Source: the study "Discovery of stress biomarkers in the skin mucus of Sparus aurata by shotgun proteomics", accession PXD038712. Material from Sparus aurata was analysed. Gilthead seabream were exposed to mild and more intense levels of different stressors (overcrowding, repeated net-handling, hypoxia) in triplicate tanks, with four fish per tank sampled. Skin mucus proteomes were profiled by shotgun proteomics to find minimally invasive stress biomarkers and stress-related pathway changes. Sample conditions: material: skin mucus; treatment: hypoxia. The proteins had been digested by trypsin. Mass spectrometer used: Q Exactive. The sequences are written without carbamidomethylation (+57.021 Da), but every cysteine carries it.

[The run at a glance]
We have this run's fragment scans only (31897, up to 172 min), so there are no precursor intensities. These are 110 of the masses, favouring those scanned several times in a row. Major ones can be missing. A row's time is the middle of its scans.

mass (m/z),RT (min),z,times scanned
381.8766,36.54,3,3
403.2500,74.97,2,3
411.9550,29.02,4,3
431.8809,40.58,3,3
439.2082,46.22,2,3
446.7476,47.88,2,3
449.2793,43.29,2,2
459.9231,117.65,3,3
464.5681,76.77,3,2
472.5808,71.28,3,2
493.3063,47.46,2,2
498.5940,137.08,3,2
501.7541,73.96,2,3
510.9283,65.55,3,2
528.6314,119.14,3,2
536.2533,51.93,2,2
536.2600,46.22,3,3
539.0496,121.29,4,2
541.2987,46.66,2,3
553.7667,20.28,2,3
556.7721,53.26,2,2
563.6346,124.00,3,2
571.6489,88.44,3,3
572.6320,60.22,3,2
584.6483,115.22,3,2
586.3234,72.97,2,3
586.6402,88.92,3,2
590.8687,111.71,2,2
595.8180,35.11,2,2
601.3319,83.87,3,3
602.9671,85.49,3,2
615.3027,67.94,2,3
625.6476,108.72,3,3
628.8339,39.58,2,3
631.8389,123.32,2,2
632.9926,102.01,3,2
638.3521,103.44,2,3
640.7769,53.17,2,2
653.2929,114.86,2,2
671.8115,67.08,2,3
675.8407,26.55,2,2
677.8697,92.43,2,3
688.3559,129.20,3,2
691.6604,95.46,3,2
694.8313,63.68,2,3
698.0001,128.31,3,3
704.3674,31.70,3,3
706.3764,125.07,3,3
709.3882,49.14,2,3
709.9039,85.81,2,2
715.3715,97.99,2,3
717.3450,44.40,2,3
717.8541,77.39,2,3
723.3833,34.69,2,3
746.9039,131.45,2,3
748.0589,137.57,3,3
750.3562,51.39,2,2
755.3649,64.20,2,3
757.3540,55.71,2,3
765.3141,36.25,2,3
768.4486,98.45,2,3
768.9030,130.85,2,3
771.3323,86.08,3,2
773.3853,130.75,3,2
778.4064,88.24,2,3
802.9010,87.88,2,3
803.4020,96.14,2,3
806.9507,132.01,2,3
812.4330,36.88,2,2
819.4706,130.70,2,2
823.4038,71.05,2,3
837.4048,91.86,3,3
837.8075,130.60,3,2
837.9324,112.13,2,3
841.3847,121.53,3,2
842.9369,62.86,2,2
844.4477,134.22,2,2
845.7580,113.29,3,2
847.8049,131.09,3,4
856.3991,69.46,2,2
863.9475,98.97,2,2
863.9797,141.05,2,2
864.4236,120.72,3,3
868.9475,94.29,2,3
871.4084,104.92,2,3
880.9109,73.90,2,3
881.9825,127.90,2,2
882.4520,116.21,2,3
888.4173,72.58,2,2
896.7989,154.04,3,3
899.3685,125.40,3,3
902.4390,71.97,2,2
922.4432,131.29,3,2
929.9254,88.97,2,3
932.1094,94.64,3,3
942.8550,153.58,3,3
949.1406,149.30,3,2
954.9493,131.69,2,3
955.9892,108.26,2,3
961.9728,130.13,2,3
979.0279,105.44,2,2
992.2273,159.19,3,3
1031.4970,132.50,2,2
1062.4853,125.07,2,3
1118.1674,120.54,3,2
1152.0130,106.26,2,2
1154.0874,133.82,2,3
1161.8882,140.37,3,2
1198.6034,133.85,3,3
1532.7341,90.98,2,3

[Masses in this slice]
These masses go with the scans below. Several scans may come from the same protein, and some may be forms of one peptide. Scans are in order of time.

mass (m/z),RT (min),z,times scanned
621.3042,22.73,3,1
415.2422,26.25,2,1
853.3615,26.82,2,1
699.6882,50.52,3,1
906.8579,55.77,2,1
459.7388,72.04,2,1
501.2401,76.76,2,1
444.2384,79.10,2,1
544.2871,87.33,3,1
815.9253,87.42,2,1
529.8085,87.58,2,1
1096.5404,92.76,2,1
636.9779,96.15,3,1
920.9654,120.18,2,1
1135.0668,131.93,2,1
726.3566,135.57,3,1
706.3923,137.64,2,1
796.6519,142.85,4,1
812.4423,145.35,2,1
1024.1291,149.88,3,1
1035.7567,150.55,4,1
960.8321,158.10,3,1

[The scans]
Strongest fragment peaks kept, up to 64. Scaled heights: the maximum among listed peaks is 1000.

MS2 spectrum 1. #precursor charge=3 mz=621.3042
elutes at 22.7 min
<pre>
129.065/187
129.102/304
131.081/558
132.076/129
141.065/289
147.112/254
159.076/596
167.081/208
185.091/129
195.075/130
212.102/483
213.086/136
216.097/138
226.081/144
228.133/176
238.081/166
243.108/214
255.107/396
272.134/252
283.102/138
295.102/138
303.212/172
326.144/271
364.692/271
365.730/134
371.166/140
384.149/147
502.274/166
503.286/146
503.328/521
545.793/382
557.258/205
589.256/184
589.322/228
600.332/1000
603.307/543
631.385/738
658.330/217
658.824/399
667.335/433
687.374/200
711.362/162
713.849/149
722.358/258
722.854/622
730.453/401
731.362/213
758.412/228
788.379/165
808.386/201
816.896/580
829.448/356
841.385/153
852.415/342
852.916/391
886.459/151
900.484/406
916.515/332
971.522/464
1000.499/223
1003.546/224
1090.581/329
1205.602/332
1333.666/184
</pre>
Peak labels:
m/z 129.065: int(AG)
m/z 129.102: y1-H2O
m/z 131.081: a2
m/z 141.065: b2-H2O
m/z 147.112: y1
m/z 159.076: b2
m/z 212.102: b3-H2O
m/z 216.097: int(QS)
m/z 228.133: int(VQ)
m/z 243.108: int(NQ)
m/z 303.212: y2
m/z 365.730: y6^2+
m/z 371.166: int(NQQ)
m/z 384.149: b5-NH3
m/z 502.274: y9^2+
m/z 503.328: y4
m/z 545.793: y10^2+
m/z 603.307: y11^2+
m/z 631.385: y5
m/z 658.330: y12-H2O^2+
m/z 658.824: y12-NH3^2+
m/z 667.335: y12^2+
m/z 722.358: y13-H2O^2+
m/z 722.854: y13-NH3^2+
m/z 730.453: y6
m/z 731.362: y13^2+
m/z 788.379: y14^2+
m/z 808.386: y15-NH3^2+
m/z 816.896: y15^2+
m/z 852.415: y16^2+
m/z 852.916: y16^2+ iso1
m/z 916.515: y8
m/z 1003.546: y9
m/z 1090.581: y10
m/z 1205.602: y11
m/z 1333.666: y12
Sequence: ASAGNQQDSSGEVQSLRK
Estimated probability: 0.99
Other candidates: none close
From: Coronin (coro1a, A0A671Y936)

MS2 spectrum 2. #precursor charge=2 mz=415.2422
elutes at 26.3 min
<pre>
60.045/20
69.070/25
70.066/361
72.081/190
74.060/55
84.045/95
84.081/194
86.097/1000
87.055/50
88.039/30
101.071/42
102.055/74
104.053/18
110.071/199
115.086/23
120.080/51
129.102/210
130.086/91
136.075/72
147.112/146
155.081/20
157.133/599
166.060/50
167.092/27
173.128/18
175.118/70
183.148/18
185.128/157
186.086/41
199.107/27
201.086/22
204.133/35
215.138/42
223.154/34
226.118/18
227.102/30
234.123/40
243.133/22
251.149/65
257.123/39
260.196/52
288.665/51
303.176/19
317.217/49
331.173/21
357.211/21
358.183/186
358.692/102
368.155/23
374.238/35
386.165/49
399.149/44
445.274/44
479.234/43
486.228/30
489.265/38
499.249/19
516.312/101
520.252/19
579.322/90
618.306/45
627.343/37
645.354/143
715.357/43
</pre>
Peak labels:
m/z 84.045: imm(E-H2O)
m/z 84.081: imm(K-NH3)
m/z 86.097: imm(L/I)
m/z 87.055: imm(N)
m/z 102.055: imm(E)
m/z 129.102: y1-H2O
m/z 130.086: y1-NH3
m/z 147.112: y1
m/z 157.133: a2
m/z 185.128: b2
m/z 186.086: int(AN)
m/z 201.086: int(EA)
m/z 215.138: int(LE-CO)
m/z 243.133: int(LE)
m/z 257.123: int(AAN)
m/z 260.196: y2
m/z 357.211: y3-NH3
m/z 374.238: y3
m/z 386.165: int(EAAN)
m/z 445.274: y4
m/z 516.312: y5
m/z 627.343: y6-H2O
m/z 645.354: y6
Sequence: ALEAANIK
Estimated probability: 0.99
Other candidates: none close
From: Septin-type G domain-containing protein (A0A671WIY5)

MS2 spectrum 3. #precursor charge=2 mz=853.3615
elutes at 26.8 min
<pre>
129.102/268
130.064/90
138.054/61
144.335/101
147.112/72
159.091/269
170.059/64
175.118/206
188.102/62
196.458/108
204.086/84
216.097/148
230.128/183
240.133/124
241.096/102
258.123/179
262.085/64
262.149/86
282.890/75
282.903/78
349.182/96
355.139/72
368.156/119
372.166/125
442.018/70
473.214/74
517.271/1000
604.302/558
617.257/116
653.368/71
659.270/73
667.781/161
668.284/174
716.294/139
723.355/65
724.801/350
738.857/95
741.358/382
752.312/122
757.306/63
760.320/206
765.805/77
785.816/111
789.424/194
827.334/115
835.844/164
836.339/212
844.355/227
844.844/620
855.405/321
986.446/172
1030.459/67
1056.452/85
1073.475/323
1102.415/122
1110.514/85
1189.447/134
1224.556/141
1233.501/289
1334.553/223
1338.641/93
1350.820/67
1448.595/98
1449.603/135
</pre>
Peak labels:
m/z 159.091: imm(W)
m/z 175.118: y1
m/z 188.102: int(NT-CO)
m/z 216.097: int(NT)
m/z 230.128: a2
m/z 258.123: b2
m/z 262.085: int(TC)
m/z 262.149: y2
m/z 349.182: y3
m/z 355.139: b3-NH3
m/z 372.166: b3
m/z 473.214: b4
m/z 517.271: y5
m/z 604.302: y6
m/z 617.257: y11^2+
m/z 659.270: y12-NH3^2+
m/z 667.781: y12^2+
m/z 668.284: y12^2+ iso1
m/z 716.294: y13-NH3^2+
m/z 723.355: y7-H2O
m/z 724.801: y13^2+
m/z 741.358: y7
m/z 757.306: b14-H2O^2+
m/z 760.320: y14^2+
m/z 844.355: parent-H2O^2+
m/z 844.844: parent-NH3^2+
m/z 855.405: y8
m/z 986.446: y9
m/z 1056.452: y10-NH3
m/z 1073.475: y10
m/z 1102.415: b9
m/z 1189.447: b10
m/z 1233.501: y11
m/z 1334.553: y12
m/z 1448.595: y13
m/z 1449.603: y13 iso1
Sequence: WANTCSMNHSPASSR
Estimated probability: 0.99
Other candidates: none close
From: Cysteine rich secretory protein 3 (CRISP3, A0A671VN15)

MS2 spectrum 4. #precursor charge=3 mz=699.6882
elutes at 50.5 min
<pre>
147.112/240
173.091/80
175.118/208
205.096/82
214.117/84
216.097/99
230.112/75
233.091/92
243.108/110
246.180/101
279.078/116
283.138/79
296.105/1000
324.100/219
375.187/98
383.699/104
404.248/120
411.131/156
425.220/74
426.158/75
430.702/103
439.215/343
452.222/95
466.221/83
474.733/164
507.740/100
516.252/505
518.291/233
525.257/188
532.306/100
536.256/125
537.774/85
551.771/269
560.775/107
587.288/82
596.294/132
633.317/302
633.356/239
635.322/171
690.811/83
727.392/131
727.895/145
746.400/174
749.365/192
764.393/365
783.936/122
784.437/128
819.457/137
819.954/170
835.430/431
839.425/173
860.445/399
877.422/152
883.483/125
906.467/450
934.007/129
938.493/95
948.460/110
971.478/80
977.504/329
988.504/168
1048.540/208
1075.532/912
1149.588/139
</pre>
Peak labels:
m/z 147.112: y1
m/z 173.091: int(AT)
m/z 214.117: int(VN)
m/z 216.097: int(QS)
m/z 230.112: int(TQ)
m/z 243.108: int(NQ)
m/z 246.180: y2
m/z 375.187: b7^2+
m/z 404.248: y4
m/z 430.702: b8-NH3^2+
m/z 439.215: b8^2+
m/z 466.221: b9-NH3^2+
m/z 474.733: b9^2+
m/z 516.252: b10-H2O^2+
m/z 525.257: b10^2+
m/z 532.306: y5
m/z 536.256: b5
m/z 551.771: b11-H2O^2+
m/z 560.775: b11^2+
m/z 587.288: b12-H2O^2+
m/z 596.294: b12^2+
m/z 633.356: y6
m/z 635.322: b6
m/z 749.365: b7
m/z 764.393: y7
m/z 835.430: y8
m/z 877.422: b8
m/z 906.467: y9
m/z 948.460: b9
m/z 977.504: y10
m/z 1048.540: y11
m/z 1149.588: y12
Sequence: AAQHQVNQATAAAAMTQSAVK
Estimated probability: 0.99
Other candidates: none close
From: Muscleblind-like splicing regulator 1 (MBNL1, A0A671Y1R1)

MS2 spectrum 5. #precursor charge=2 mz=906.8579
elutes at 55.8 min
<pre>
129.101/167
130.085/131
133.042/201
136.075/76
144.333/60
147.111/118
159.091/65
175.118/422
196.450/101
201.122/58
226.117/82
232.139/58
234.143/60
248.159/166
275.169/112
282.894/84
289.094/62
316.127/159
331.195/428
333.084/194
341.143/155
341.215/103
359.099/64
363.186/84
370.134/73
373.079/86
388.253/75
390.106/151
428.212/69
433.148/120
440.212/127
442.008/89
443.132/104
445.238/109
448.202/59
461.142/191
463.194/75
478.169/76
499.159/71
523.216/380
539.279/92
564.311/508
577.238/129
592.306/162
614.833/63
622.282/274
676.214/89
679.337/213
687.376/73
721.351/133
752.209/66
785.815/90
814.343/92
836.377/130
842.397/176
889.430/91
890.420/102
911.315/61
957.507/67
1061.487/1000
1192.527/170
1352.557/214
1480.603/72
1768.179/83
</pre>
Peak labels:
m/z 129.101: y1-H2O
m/z 130.085: y1-NH3
m/z 133.042: a1
m/z 147.111: y1
m/z 226.117: int(PQ)
m/z 248.159: y2
m/z 289.094: int(GAC)
m/z 333.084: b3
m/z 341.143: int(PQD)
m/z 363.186: y3
m/z 390.106: b4
m/z 433.148: a5
m/z 440.212: int(PQDV)
m/z 443.132: b5-H2O
m/z 461.142: b5
m/z 523.216: y4
m/z 539.279: int(PQDVV)
m/z 622.282: y5
m/z 721.351: y6
m/z 752.209: b7
m/z 836.377: y7
m/z 1061.487: y9
m/z 1192.527: y10
m/z 1352.557: y11
m/z 1480.603: y13
Sequence: CGDGACMPQDVVCDTK
Estimated probability: 0.99
Other candidates: none close
From: ST14 transmembrane serine protease matriptase (st14, A0A671TUD1)

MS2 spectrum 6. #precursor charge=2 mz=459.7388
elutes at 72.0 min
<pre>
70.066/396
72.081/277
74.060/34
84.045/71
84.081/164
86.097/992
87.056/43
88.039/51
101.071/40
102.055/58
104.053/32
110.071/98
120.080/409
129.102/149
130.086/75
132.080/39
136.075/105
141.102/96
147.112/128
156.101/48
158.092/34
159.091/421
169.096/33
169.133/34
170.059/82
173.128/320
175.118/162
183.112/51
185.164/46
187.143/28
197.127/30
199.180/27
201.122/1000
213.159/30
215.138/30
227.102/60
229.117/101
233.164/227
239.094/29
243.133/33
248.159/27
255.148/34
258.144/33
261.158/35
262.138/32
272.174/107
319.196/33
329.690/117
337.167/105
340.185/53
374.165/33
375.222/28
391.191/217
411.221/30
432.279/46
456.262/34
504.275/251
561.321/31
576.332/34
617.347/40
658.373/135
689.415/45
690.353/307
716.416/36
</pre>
Peak labels:
m/z 84.045: imm(E-H2O)
m/z 86.097: imm(L/I)
m/z 88.039: a1
m/z 102.055: imm(E)
m/z 158.092: y1-NH3
m/z 159.091: imm(W)
m/z 175.118: y1
m/z 201.122: a2
m/z 229.117: b2
m/z 337.167: y5-NH3^2+
m/z 374.165: y3-NH3
m/z 391.191: y3
m/z 504.275: y4
m/z 690.353: y5
Sequence: DIWISER
Estimated probability: 0.60
Other candidates: none close
From: Septin-type G domain-containing protein (A0A671WIY5), if the peptide is right

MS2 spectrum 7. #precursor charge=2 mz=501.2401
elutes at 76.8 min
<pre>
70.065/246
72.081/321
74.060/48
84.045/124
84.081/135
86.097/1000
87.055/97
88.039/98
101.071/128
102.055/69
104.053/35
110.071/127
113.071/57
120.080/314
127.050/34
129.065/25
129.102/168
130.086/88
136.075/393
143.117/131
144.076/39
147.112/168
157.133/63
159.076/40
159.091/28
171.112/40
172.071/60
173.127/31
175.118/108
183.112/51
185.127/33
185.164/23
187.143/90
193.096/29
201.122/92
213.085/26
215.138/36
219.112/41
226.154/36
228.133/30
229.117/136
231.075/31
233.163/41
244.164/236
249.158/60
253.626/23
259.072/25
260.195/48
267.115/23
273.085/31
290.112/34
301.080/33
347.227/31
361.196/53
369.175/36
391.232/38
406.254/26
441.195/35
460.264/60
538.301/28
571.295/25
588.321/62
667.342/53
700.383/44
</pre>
Peak labels:
m/z 70.065: imm(P)
m/z 84.045: imm(E-H2O)
m/z 84.081: imm(K-NH3)
m/z 87.055: a1
m/z 102.055: imm(E)
m/z 120.080: imm(F)
m/z 129.102: y1-H2O
m/z 130.086: y1-NH3
m/z 136.075: imm(Y)
m/z 144.076: a2
m/z 147.112: y1
m/z 172.071: b2
m/z 226.154: y2-H2O
m/z 244.164: y2
m/z 391.232: y3
m/z 538.301: y4
m/z 667.342: y5
Sequence: NGYEFFPK
Estimated probability: 0.99
Other candidates: none close
From: Tripeptidyl-peptidase 2 (TPP2, A0A671TKE1)

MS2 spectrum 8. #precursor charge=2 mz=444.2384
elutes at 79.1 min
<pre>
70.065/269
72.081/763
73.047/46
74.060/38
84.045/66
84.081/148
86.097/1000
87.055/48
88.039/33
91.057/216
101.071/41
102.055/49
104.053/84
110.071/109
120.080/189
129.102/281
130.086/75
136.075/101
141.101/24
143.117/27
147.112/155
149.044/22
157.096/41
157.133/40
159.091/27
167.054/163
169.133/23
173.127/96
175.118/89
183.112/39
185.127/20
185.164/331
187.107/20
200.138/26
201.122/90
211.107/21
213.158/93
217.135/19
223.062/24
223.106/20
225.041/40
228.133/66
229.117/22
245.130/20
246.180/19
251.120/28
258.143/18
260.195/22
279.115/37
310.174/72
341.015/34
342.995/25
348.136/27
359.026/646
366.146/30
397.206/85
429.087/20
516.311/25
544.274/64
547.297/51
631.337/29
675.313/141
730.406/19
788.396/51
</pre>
Peak labels:
m/z 72.081: imm(V)
m/z 84.081: imm(K-NH3)
m/z 86.097: imm(L/I)
m/z 104.053: imm(M)
m/z 120.080: imm(F)
m/z 129.102: y1-H2O
m/z 130.086: y1-NH3
m/z 136.075: imm(Y)
m/z 147.112: y1
m/z 185.164: a2
m/z 213.158: b2
m/z 217.135: int(LM-CO)
m/z 245.130: int(LM)
m/z 251.120: int(MF-CO)
m/z 279.115: int(MF)
m/z 310.174: y2
m/z 348.136: int(MFS-H2O)
m/z 366.146: int(MFS)
m/z 397.206: y3
m/z 544.274: y4
m/z 675.313: y5
m/z 788.396: y6
Sequence: VLMFSYK
Estimated probability: 0.99
Other candidates: none close
From: Tripeptidyl-peptidase 2 (TPP2, A0A671TKE1)

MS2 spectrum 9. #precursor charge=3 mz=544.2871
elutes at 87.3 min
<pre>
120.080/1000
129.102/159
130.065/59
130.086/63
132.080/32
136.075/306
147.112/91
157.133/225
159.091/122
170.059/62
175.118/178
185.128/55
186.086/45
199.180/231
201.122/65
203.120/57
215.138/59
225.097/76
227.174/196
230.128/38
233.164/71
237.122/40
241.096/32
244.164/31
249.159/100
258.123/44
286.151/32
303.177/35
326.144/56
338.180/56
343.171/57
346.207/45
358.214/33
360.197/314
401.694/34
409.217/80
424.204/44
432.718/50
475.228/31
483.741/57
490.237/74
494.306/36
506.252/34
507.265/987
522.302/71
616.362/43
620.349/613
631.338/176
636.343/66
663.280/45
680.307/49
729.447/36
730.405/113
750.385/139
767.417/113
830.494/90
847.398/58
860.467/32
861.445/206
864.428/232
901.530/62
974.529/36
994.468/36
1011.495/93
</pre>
Peak labels:
m/z 120.080: imm(F)
m/z 157.133: a2
m/z 175.118: y1
m/z 185.128: b2
m/z 186.086: int(GQ)
m/z 201.122: int(IS)
m/z 225.097: int(SH)
m/z 244.164: a3
m/z 286.151: y2-NH3
m/z 303.177: y2
m/z 338.180: int(ISH)
m/z 343.171: y3-NH3
m/z 360.197: y3
m/z 409.217: b4
m/z 424.204: b8-NH3^2+
m/z 432.718: b8^2+
m/z 490.237: y4-NH3
m/z 494.306: a5
m/z 506.252: b9^2+
m/z 507.265: y4
m/z 522.302: b5
m/z 620.349: y5
m/z 636.343: b6
m/z 750.385: b7
m/z 767.417: y6
m/z 847.398: b8-NH3
m/z 864.428: b8
m/z 994.468: b9-NH3
m/z 1011.495: b9
Sequence: AISHLNNNFLFGQR
Estimated probability: 0.99
Other candidates: none close
From: Heterogeneous nuclear ribonucleoprotein L (HNRNPL, A0A671URG9)

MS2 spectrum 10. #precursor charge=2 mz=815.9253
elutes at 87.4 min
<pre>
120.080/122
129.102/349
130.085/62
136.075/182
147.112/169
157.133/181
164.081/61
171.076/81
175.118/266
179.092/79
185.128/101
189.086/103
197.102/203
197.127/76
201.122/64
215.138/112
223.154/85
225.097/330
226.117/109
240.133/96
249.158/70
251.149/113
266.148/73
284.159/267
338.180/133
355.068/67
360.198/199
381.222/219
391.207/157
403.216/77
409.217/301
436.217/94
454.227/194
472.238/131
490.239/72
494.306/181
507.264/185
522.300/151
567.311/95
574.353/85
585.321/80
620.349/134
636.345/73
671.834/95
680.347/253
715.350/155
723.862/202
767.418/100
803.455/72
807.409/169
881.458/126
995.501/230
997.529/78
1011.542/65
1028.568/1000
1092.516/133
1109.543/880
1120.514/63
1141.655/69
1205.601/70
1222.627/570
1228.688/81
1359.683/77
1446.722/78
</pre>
The same neutral mass as scan 9, at another charge and at about the same time. Shared peaks include that scan's b4, b5, b6, y1, y3, y4, y5 and y6.
Peak labels:
m/z 120.080: imm(F)
m/z 157.133: a2
m/z 175.118: y1
m/z 185.128: b2
m/z 197.102: int(SH-CO)
m/z 201.122: int(IS)
m/z 223.154: int(HL-CO)
m/z 225.097: int(SH)
m/z 251.149: int(HL)
m/z 338.180: int(ISH)
m/z 360.198: y3
m/z 381.222: a4
m/z 391.207: b4-H2O
m/z 409.217: b4
m/z 490.239: y4-NH3
m/z 494.306: a5
m/z 507.264: y4
m/z 522.300: b5
m/z 620.349: y5
m/z 636.345: b6
m/z 671.834: y11-NH3^2+
m/z 680.347: y11^2+
m/z 715.350: y12-NH3^2+
m/z 723.862: y12^2+
m/z 767.418: y6
m/z 807.409: parent-NH3^2+
m/z 881.458: y7
m/z 995.501: y8
m/z 1092.516: y9-NH3
m/z 1109.543: y9
m/z 1205.601: y10-NH3
m/z 1222.627: y10
m/z 1359.683: y11
m/z 1446.722: y12
Sequence: AISHLNNNFLFGQR
Estimated probability: 0.99
Other candidates: none close
From: Heterogeneous nuclear ribonucleoprotein L (HNRNPL, A0A671URG9)
Likely co-fragmented peptide: STLTSIPQTQSLLNK, charge 2, m/z 815.96; its peaks: y1 147.112, b2 189.086, b4 403.216, y5 574.353, y7 803.455, y9 1028.568, y10 1141.655, y11 1228.688

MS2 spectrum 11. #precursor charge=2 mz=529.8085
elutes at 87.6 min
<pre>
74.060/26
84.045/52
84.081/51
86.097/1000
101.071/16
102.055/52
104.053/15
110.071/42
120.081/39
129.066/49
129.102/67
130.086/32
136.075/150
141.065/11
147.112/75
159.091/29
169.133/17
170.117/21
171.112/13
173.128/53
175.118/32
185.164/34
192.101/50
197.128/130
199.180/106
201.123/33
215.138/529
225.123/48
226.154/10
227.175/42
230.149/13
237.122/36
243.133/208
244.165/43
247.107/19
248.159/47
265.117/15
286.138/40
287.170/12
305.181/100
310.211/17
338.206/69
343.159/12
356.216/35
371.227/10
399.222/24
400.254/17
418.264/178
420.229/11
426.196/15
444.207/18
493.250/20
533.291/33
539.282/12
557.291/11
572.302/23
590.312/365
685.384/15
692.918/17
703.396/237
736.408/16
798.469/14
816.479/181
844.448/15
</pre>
Peak labels:
m/z 74.060: imm(T)
m/z 84.045: imm(E-H2O)
m/z 84.081: imm(K-NH3)
m/z 86.097: imm(L/I)
m/z 102.055: a1
m/z 129.102: y1-H2O
m/z 130.086: y1-NH3
m/z 147.112: y1
m/z 171.112: int(LG)
m/z 199.180: int(IL-CO)
m/z 215.138: a2
m/z 225.123: b2-H2O
m/z 227.175: int(IL)
m/z 230.149: y2-H2O
m/z 243.133: b2
m/z 248.159: y2
m/z 286.138: int(LGD)
m/z 287.170: y3-H2O
m/z 305.181: y3
m/z 338.206: b3-H2O
m/z 343.159: int(GDLG)
m/z 356.216: b3
m/z 399.222: int(LLGD)
m/z 400.254: y4-H2O
m/z 418.264: y4
m/z 533.291: y5
m/z 572.302: y6-H2O
m/z 590.312: y6
m/z 685.384: y7-H2O
m/z 703.396: y7
m/z 798.469: y8-H2O
m/z 816.479: y8
Sequence: EILLGDLGTK
Estimated probability: 0.99
Other candidates: none close
From: Cofilin 1 (CFL1, A0A671TTS1)

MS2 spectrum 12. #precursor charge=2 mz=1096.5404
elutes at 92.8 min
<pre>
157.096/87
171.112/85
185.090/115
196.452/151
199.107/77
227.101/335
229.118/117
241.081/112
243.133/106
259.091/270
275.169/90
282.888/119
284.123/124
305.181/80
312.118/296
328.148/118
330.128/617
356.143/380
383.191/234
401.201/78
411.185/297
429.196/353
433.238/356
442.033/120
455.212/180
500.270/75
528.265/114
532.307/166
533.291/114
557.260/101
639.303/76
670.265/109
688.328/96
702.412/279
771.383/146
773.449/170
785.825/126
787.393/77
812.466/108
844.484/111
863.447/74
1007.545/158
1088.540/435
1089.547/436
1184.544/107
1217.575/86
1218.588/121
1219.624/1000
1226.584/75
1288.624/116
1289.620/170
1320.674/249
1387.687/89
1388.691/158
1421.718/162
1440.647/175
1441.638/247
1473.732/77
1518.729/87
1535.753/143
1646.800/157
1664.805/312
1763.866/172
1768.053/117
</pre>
Peak labels:
m/z 171.112: int(AV)
m/z 199.107: int(TP)
m/z 229.118: int(VE)
m/z 241.081: b2-H2O
m/z 259.091: b2
m/z 275.169: y2
m/z 312.118: b3-H2O
m/z 330.128: b3
m/z 401.201: a4
m/z 411.185: b4-H2O
m/z 429.196: b4
m/z 433.238: y4
m/z 500.270: a5
m/z 528.265: b5
m/z 532.307: y5
m/z 702.412: y7
m/z 773.449: y8
m/z 844.484: y9
m/z 1007.545: y10
m/z 1219.624: y12
m/z 1320.674: y13
m/z 1421.718: y14
m/z 1518.729: y15-NH3
m/z 1535.753: y15
m/z 1646.800: y16-H2O
m/z 1664.805: y16
m/z 1763.866: y17
Sequence: EEAVVENTTPDYAAGLVSAQK
Estimated probability: 0.99
Other candidates: none close
From: Negative elongation factor complex member A (NELFA, A0A671UG52)

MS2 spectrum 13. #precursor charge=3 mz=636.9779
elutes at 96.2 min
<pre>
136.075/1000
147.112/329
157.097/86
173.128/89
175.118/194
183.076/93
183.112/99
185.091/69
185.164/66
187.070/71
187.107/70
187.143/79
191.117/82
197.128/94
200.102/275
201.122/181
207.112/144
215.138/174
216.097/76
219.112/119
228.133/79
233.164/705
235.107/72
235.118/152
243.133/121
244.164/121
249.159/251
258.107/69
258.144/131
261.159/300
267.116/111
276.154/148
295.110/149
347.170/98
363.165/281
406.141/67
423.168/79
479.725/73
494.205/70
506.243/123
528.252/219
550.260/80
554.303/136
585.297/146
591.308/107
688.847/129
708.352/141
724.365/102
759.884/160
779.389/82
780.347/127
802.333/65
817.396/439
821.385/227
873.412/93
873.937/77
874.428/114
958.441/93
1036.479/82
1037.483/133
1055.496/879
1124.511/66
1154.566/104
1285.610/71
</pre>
Peak labels:
m/z 136.075: imm(Y)
m/z 147.112: y1
m/z 173.128: int(SL-CO)
m/z 183.112: int(SL-H2O)
m/z 191.117: int(FA-CO)
m/z 197.128: int(VP)
m/z 200.102: int(AQ)
m/z 201.122: int(SL)
m/z 219.112: int(FA)
m/z 233.164: a2
m/z 235.118: int(PH)
m/z 258.144: y2-H2O
m/z 261.159: b2
m/z 267.116: int(YM-CO)
m/z 276.154: y2
m/z 295.110: int(YM)
m/z 347.170: int(FAQ)
m/z 363.165: int(AQY)
m/z 423.168: int(QYM)
m/z 479.725: y8^2+
m/z 494.205: int(AQYM)
m/z 506.243: y4
m/z 528.252: y9^2+
m/z 550.260: int(PHSLD)
m/z 780.347: y13-NH3^2+
m/z 821.385: y7
m/z 958.441: y8
m/z 1037.483: y9-H2O
m/z 1055.496: y9
m/z 1154.566: y10
m/z 1285.610: y11
Sequence: IFAQYMVPHSLDTEEK via the M+1 peak
Estimated probability: 0.98
Other candidates: none close
From: PDS5 cohesin associated factor A (PDS5A, A0A671TFZ7)

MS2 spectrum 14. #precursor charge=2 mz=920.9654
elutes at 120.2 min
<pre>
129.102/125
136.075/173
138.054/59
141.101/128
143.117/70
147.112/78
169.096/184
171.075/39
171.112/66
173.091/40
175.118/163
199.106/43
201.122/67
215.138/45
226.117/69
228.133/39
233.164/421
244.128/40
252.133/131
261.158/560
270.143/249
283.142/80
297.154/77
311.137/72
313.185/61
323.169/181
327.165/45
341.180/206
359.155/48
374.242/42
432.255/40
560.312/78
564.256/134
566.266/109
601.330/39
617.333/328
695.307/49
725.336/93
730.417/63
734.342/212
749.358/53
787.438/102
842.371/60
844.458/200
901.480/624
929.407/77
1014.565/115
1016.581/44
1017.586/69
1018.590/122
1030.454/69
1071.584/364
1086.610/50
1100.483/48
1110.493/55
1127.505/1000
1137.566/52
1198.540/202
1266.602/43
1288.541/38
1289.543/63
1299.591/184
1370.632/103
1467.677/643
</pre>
Peak labels:
m/z 136.075: imm(Y)
m/z 141.101: int(PA-CO)
m/z 169.096: int(PA)
m/z 171.112: int(PT-CO)
m/z 173.091: int(AT)
m/z 175.118: y1
m/z 199.106: int(PT)
m/z 226.117: int(ATA-H2O)
m/z 233.164: a2
m/z 244.128: int(ATA)
m/z 252.133: int(PAT-H2O)
m/z 261.158: b2
m/z 270.143: int(PAT)
m/z 341.180: int(PATA)
m/z 374.242: b3
m/z 564.256: y10^2+
m/z 566.266: y5
m/z 695.307: y6
m/z 725.336: y14-H2O^2+
m/z 734.342: y14^2+
m/z 842.371: y7
m/z 929.407: y8
m/z 1030.454: y9
m/z 1127.505: y10
m/z 1198.540: y11
m/z 1299.591: y12
m/z 1370.632: y13
m/z 1467.677: y14
Sequence: FLIPATAPTSFEGNYGR
Estimated probability: 0.99
Other candidates: none close
From: Arrestin domain containing 1a (arrdc1a, A0A671YRR7)

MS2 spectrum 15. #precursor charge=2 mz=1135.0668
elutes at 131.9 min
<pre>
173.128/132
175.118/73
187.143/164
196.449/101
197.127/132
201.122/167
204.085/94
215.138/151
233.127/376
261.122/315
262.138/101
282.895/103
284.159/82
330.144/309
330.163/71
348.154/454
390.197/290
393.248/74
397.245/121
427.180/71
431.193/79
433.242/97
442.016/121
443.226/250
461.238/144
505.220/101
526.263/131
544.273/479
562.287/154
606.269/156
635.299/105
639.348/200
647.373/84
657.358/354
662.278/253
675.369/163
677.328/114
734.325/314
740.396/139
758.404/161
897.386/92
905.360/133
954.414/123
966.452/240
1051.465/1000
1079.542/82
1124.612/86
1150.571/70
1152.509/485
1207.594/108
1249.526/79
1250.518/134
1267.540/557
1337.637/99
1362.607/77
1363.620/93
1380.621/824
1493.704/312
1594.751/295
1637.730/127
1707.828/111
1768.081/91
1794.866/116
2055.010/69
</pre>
Peak labels:
m/z 187.143: a2
m/z 197.127: b2-H2O
m/z 215.138: b2
m/z 233.127: int(PY-CO)
m/z 261.122: int(PY)
m/z 262.138: y2
m/z 330.144: int(PYS-H2O)
m/z 330.163: int(IDT)
m/z 348.154: int(PYS)
m/z 390.197: y4
m/z 461.238: int(LPYS)
m/z 505.220: y5
m/z 544.273: b5-H2O
m/z 562.287: b5
m/z 606.269: y6
m/z 647.373: a6
m/z 657.358: b6-H2O
m/z 675.369: b6
m/z 734.325: y8
m/z 758.404: b7-H2O
m/z 897.386: y9
m/z 954.414: y10
m/z 1051.465: y11
m/z 1152.509: y12
m/z 1249.526: y13-H2O
m/z 1250.518: y13-NH3
m/z 1267.540: y13
m/z 1362.607: y14-H2O
m/z 1363.620: y14-H2O iso1
m/z 1380.621: y14
m/z 1493.704: y15
m/z 1594.751: y16
m/z 1707.828: y17
m/z 1794.866: y18
Sequence: TLPYSLTIIDTPGYGATDGADK
Estimated probability: 0.99
Other candidates: none close
From: Septin-type G domain-containing protein (A0A671WIY5)
Likely co-fragmented peptide: SIMGLEGEDEGAISMLSDNTAK, charge 2, m/z 1134.52; its peaks: b2 201.122, y6 635.299, y9 966.452, y10 1079.542, y11 1150.571, y12 1207.594, y16 1637.730

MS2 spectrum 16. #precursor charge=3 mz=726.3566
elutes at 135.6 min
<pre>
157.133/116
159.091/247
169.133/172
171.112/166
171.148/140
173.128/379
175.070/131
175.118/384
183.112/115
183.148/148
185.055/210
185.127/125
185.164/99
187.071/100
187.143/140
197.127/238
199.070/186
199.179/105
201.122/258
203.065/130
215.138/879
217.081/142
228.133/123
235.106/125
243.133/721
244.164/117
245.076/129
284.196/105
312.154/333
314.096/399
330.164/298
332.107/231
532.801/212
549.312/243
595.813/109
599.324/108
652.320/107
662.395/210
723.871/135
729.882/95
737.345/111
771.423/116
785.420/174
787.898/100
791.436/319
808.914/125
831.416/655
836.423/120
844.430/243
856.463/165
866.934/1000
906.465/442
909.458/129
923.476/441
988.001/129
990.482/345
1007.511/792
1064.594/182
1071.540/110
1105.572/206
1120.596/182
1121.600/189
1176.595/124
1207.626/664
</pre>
Peak labels:
m/z 159.091: imm(W)
m/z 175.070: a2
m/z 175.118: y1
m/z 185.055: b2-H2O
m/z 203.065: b2
m/z 314.096: b3-H2O
m/z 332.107: b3
m/z 652.320: y5
m/z 723.871: y11^2+
m/z 787.898: y12^2+
m/z 831.416: y13^2+
m/z 866.934: y14^2+
m/z 923.476: y15^2+
m/z 988.001: y16^2+
m/z 1176.595: y9
Sequence: DSELASQNRPLWQCFLGR
Estimated probability: 0.99
Other candidates: none close
From: PDS5 cohesin associated factor A (PDS5A, A0A671TFZ7)
Likely co-fragmented peptide: LESLTDEINFLR, charge 2, m/z 725.38; its peaks: b2 243.133, b3 330.164, y4 549.312, y5 662.395, y6 791.436, y7 906.465, y8 1007.511, y9 1120.596, y10 1207.626

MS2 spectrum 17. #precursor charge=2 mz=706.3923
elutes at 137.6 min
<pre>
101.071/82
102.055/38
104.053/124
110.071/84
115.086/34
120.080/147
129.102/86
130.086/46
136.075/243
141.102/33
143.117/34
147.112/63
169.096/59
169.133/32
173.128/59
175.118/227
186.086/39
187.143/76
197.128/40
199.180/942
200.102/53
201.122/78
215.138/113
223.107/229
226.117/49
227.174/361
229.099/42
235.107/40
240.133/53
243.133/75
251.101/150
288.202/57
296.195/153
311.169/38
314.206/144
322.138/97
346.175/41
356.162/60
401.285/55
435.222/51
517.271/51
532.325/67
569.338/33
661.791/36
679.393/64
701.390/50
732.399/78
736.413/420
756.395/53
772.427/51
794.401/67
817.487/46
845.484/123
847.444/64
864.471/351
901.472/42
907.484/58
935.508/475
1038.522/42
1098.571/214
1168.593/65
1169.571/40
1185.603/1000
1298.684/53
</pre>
Peak labels: none
Sequence: no confident match

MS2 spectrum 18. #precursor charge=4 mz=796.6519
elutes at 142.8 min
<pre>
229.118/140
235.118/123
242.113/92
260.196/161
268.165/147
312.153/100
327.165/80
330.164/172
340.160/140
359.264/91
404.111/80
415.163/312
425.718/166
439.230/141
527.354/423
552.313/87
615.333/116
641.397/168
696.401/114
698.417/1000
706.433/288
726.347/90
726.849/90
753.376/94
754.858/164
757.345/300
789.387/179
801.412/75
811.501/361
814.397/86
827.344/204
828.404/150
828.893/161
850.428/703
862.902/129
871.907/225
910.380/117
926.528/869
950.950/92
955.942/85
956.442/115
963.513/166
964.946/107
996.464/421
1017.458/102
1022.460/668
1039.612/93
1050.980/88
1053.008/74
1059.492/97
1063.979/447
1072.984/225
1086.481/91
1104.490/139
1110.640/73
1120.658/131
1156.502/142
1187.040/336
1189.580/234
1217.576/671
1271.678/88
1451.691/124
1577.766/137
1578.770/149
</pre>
Peak labels:
m/z 229.118: int(LD)
m/z 235.118: int(PH)
m/z 260.196: y2
m/z 268.165: int(PAV)
m/z 312.153: int(DTL-H2O)
m/z 330.164: int(DTL)
m/z 340.160: int(GNPA)
m/z 359.264: y3
m/z 527.354: y5
m/z 641.397: y6
m/z 698.417: y7
m/z 726.347: b12^2+
m/z 726.849: b12^2+ iso1
m/z 754.858: b13^2+
m/z 757.345: b6
m/z 811.501: y8
m/z 862.902: b15-H2O^2+
m/z 871.907: b15^2+
m/z 926.528: y9
m/z 955.942: b16-H2O^2+
m/z 956.442: b16-NH3^2+
m/z 964.946: b16^2+
m/z 1017.458: b8
m/z 1022.460: b17^2+
m/z 1039.612: y10
m/z 1063.979: b18-H2O^2+
m/z 1072.984: b18^2+
m/z 1086.481: b9-H2O
m/z 1104.490: b9
m/z 1187.040: b20^2+
m/z 1189.580: a10
m/z 1217.576: b10
m/z 1451.691: b12
Sequence: DNIREEPYSLPHGFSWDTLDLGNPAVLK
Estimated probability: 0.99
Other candidates: none close
From: Glycylpeptide N-tetradecanoyltransferase (NMT1, A0A671W3B6)

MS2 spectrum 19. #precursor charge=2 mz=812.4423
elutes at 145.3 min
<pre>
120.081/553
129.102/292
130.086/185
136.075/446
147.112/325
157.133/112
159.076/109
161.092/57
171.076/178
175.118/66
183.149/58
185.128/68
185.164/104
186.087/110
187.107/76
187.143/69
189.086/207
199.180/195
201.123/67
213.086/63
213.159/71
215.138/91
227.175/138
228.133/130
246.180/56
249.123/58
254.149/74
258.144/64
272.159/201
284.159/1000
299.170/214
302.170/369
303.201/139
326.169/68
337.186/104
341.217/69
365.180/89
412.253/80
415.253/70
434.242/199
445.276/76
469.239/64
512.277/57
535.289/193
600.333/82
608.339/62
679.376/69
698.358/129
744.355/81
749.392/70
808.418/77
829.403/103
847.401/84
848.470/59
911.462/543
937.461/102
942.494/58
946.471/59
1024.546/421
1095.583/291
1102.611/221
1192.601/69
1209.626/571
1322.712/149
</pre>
Peak labels:
m/z 129.102: y1-H2O
m/z 130.086: y1-NH3
m/z 136.075: imm(Y)
m/z 147.112: y1
m/z 157.133: int(AL-CO)
m/z 161.092: a2
m/z 171.076: b2-H2O
m/z 185.128: int(AL)
m/z 185.164: int(LV-CO)
m/z 186.087: int(NA)
m/z 187.143: int(TL-CO)
m/z 189.086: b2
m/z 199.180: int(LI-CO)
m/z 213.159: int(LV)
m/z 215.138: int(TL)
m/z 227.175: int(LI)
m/z 228.133: int(IN)
m/z 246.180: y2
m/z 284.159: b3-H2O
m/z 299.170: int(INA)
m/z 302.170: b3
m/z 303.201: y3
m/z 341.217: int(LIN)
m/z 412.253: int(LINA)
m/z 415.253: b4
m/z 434.242: y4
m/z 535.289: y5
m/z 600.333: b6
m/z 698.358: y6
m/z 911.462: y8
m/z 1024.546: y9
m/z 1095.583: y10
m/z 1192.601: y11-NH3
m/z 1209.626: y11
m/z 1322.712: y12
Sequence: STLINALVNYTMGVK
Estimated probability: 0.99
Other candidates: none close
From: Septin-type G domain-containing protein (A0A671WIY5)

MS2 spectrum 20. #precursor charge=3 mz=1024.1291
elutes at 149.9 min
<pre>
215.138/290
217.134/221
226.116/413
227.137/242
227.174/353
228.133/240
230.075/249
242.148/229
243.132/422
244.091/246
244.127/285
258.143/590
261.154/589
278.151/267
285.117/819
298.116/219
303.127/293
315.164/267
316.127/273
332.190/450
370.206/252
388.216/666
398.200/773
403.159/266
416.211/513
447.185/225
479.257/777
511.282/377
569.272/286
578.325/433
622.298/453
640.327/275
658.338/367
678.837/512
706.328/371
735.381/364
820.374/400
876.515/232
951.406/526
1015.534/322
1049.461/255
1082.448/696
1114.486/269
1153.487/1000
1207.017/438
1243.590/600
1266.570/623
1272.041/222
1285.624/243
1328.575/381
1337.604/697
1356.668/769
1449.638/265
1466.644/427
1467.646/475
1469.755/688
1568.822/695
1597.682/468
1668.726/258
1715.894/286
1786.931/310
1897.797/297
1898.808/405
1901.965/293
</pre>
Peak labels:
m/z 215.138: int(LE-CO)
m/z 227.174: int(LL)
m/z 228.133: int(IN)
m/z 230.075: int(ND)
m/z 243.132: int(LE)
m/z 258.143: int(SGL)
m/z 278.151: y2
m/z 285.117: b4-H2O
m/z 298.116: int(EW-H2O)
m/z 303.127: b4
m/z 315.164: int(SIN)
m/z 316.127: int(EW)
m/z 388.216: a5
m/z 398.200: b5-H2O
m/z 403.159: int(WES)
m/z 416.211: b5
m/z 511.282: b6-H2O
m/z 569.272: y4
m/z 640.327: b7-H2O
m/z 658.338: b7
m/z 706.328: y5
m/z 820.374: y6
m/z 951.406: y7
m/z 1049.461: y18^2+
m/z 1082.448: y8
m/z 1153.487: y9
m/z 1207.017: y20^2+
m/z 1266.570: y10
m/z 1337.604: y11
m/z 1466.644: y12
m/z 1467.646: y12 iso1
m/z 1597.682: y13
m/z 1668.726: y14
m/z 1897.797: y16
m/z 1898.808: y16 iso1
Sequence: SASGLLEWESINDAMEALAMMNHYQMK
Estimated probability: 0.99
Other candidates: none close
From: Heterogeneous nuclear ribonucleoprotein L (HNRNPL, A0A671URG9)

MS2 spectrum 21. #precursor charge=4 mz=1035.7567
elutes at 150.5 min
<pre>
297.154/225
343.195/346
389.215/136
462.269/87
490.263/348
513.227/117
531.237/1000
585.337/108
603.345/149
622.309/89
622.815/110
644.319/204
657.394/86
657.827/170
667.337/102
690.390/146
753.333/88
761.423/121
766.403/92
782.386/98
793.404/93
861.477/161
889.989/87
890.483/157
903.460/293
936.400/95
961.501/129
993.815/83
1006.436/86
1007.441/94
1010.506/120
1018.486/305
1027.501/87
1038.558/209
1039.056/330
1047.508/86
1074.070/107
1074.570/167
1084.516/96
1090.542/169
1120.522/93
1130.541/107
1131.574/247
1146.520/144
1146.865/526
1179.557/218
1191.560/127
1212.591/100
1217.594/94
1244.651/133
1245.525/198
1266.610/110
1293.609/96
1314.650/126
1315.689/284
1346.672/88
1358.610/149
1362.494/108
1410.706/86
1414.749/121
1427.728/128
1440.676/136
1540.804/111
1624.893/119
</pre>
Peak labels:
m/z 343.195: b3
m/z 389.215: int(LQF)
m/z 462.269: a4
m/z 490.263: b4
m/z 585.337: b5-H2O
m/z 603.345: b5
m/z 667.337: y5
m/z 766.403: y6
m/z 861.477: y15^2+
m/z 889.989: y16^2+
m/z 890.483: y16^2+ iso1
m/z 903.460: y7
m/z 993.815: y27^3+
m/z 1018.486: y8
m/z 1027.501: y28^3+
m/z 1038.558: y19^2+
m/z 1039.056: y19^2+ iso1
m/z 1074.070: y20^2+
m/z 1074.570: y20^2+ iso1
m/z 1131.574: y9
m/z 1146.865: y32^3+
m/z 1191.560: b34^3+
m/z 1244.651: y10
m/z 1266.610: y35^3+
m/z 1315.689: y11
m/z 1414.749: y12
m/z 1624.893: y14
Sequence: TLQFIVGEDGTCGAN[Deamidated]YEHAPAEGPPIVALIDHVVEYTR
Estimated probability: 0.55
Other candidates: TLQFIVGEDGTCGANYEHAPAEGPPIVALIDHVVEYTR via the M+1 peak (prob. 0.30)
The 1 Da shift has two readings: isotope or deamidation.
From: Carnitine O-acetyltransferase (CRAT, A0A671VCC0)

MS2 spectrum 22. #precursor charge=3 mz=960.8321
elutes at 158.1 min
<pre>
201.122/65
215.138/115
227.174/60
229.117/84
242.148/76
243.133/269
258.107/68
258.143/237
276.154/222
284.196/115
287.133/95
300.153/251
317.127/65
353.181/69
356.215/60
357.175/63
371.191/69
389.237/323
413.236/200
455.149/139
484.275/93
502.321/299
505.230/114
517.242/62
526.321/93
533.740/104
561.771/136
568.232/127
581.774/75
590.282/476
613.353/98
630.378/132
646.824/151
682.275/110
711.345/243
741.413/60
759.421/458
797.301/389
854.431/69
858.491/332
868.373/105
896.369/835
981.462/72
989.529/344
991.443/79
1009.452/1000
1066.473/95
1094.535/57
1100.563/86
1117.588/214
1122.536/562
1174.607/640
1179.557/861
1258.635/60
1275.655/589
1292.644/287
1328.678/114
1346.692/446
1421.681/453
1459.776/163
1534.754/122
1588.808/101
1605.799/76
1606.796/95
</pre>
Peak labels:
m/z 201.122: int(VE-CO)
m/z 215.138: int(LE-CO)
m/z 227.174: int(LL)
m/z 229.117: int(VE)
m/z 242.148: int(QL)
m/z 243.133: int(LE)
m/z 258.107: int(EQ)
m/z 258.143: y2-H2O
m/z 276.154: y2
m/z 284.196: int(LLG)
m/z 287.133: int(TGQ)
m/z 300.153: int(GLE)
m/z 317.127: int(GQM)
m/z 353.181: int(EQL-H2O)
m/z 356.215: int(LEL)
m/z 357.175: int(VEQ)
m/z 371.191: int(EQL)
m/z 389.237: y3
m/z 413.236: int(LGLE)
m/z 455.149: b4
m/z 484.275: int(EQLL)
m/z 502.321: y4
m/z 505.230: b9^2+
m/z 561.771: b10^2+
m/z 568.232: b5
m/z 581.774: b11-NH3^2+
m/z 590.282: b11^2+
m/z 613.353: y5-NH3
m/z 630.378: y5
m/z 646.824: b12^2+
m/z 682.275: b6
m/z 711.345: b13^2+
m/z 741.413: y6-H2O
m/z 759.421: y6
m/z 797.301: b7
m/z 858.491: y7
m/z 868.373: a8
m/z 896.369: b8
m/z 981.462: a9
m/z 989.529: y8
m/z 991.443: b9-H2O
m/z 1009.452: b9
m/z 1094.535: a10
m/z 1100.563: y9-NH3
m/z 1117.588: y9
m/z 1122.536: b10
m/z 1174.607: y10
m/z 1179.557: b11
m/z 1258.635: y11-NH3
m/z 1275.655: y11
m/z 1292.644: b12
m/z 1328.678: y12-H2O
m/z 1346.692: y12
m/z 1421.681: b13
m/z 1459.776: y13
m/z 1534.754: b14
m/z 1588.808: y14
m/z 1605.799: b15
m/z 1606.796: b15 iso1
Sequence: DSDHLNDVLLGLELATGQMVEQLLEK
Estimated probability: 0.90
Other candidates: none close
From: Annexin (anxa14, A0A671VSA4)

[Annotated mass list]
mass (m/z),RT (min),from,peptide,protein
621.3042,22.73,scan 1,ASAGNQQDSSGEVQSLRK,coro1a
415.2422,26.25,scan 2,ALEAANIK,Septin-type G domain-containing protein (A0A671WIY5)
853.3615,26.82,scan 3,WANTCSMNHSPASSR,CRISP3
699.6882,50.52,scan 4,AAQHQVNQATAAAAMTQSAVK,MBNL1
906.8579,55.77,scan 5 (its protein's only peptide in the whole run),CGDGACMPQDVVCDTK,st14 (rests on one peptide)
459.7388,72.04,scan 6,DIWISER (uncertain),"Septin-type G domain-containing protein (A0A671WIY5), if the peptide is right"
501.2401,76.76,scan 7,NGYEFFPK,TPP2
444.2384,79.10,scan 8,VLMFSYK,TPP2
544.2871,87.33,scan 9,AISHLNNNFLFGQR,HNRNPL
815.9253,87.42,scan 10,AISHLNNNFLFGQR,HNRNPL
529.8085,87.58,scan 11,EILLGDLGTK,CFL1
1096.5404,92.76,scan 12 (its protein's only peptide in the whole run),EEAVVENTTPDYAAGLVSAQK,NELFA (rests on one peptide)
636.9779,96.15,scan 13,IFAQYMVPHSLDTEEK via the M+1 peak,PDS5A
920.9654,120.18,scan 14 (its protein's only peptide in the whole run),FLIPATAPTSFEGNYGR,arrdc1a (rests on one peptide)
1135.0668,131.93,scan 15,TLPYSLTIIDTPGYGATDGADK,Septin-type G domain-containing protein (A0A671WIY5)
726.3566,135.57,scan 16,DSELASQNRPLWQCFLGR,PDS5A
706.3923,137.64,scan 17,unlabelled,-
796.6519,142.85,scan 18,DNIREEPYSLPHGFSWDTLDLGNPAVLK,NMT1
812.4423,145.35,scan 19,STLINALVNYTMGVK,Septin-type G domain-containing protein (A0A671WIY5)
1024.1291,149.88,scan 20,SASGLLEWESINDAMEALAMMNHYQMK,HNRNPL
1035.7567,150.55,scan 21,TLQFIVGEDGTCGAN[Deamidated]YEHAPAEGPPIVALIDHVVEYTR (uncertain),CRAT
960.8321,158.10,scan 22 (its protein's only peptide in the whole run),DSDHLNDVLLGLELATGQMVEQLLEK,anxa14 (rests on one peptide)

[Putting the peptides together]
- Scans 2, 15 and 19: 3 peptides of Septin-type G domain-containing protein (A0A671WIY5). These scans cover residues 71-85, 137-158 and 234-241 of its 558 residues. Scan 6 may belong here too.
- Scans 7 and 8: 2 peptides of Tripeptidyl-peptidase 2 (TPP2, A0A671TKE1). These scans cover residues 116-123 and 1210-1216 of its 1335 residues.
- Scans 9, 10 and 20: 2 peptides of Heterogeneous nuclear ribonucleoprotein L (HNRNPL, A0A671URG9). These scans cover residues 371-384 and 483-509 of its 552 residues.
- Scans 13 and 16: 2 peptides of PDS5 cohesin associated factor A (PDS5A, A0A671TFZ7). These scans cover residues 306-323 and 460-475 of its 1367 residues.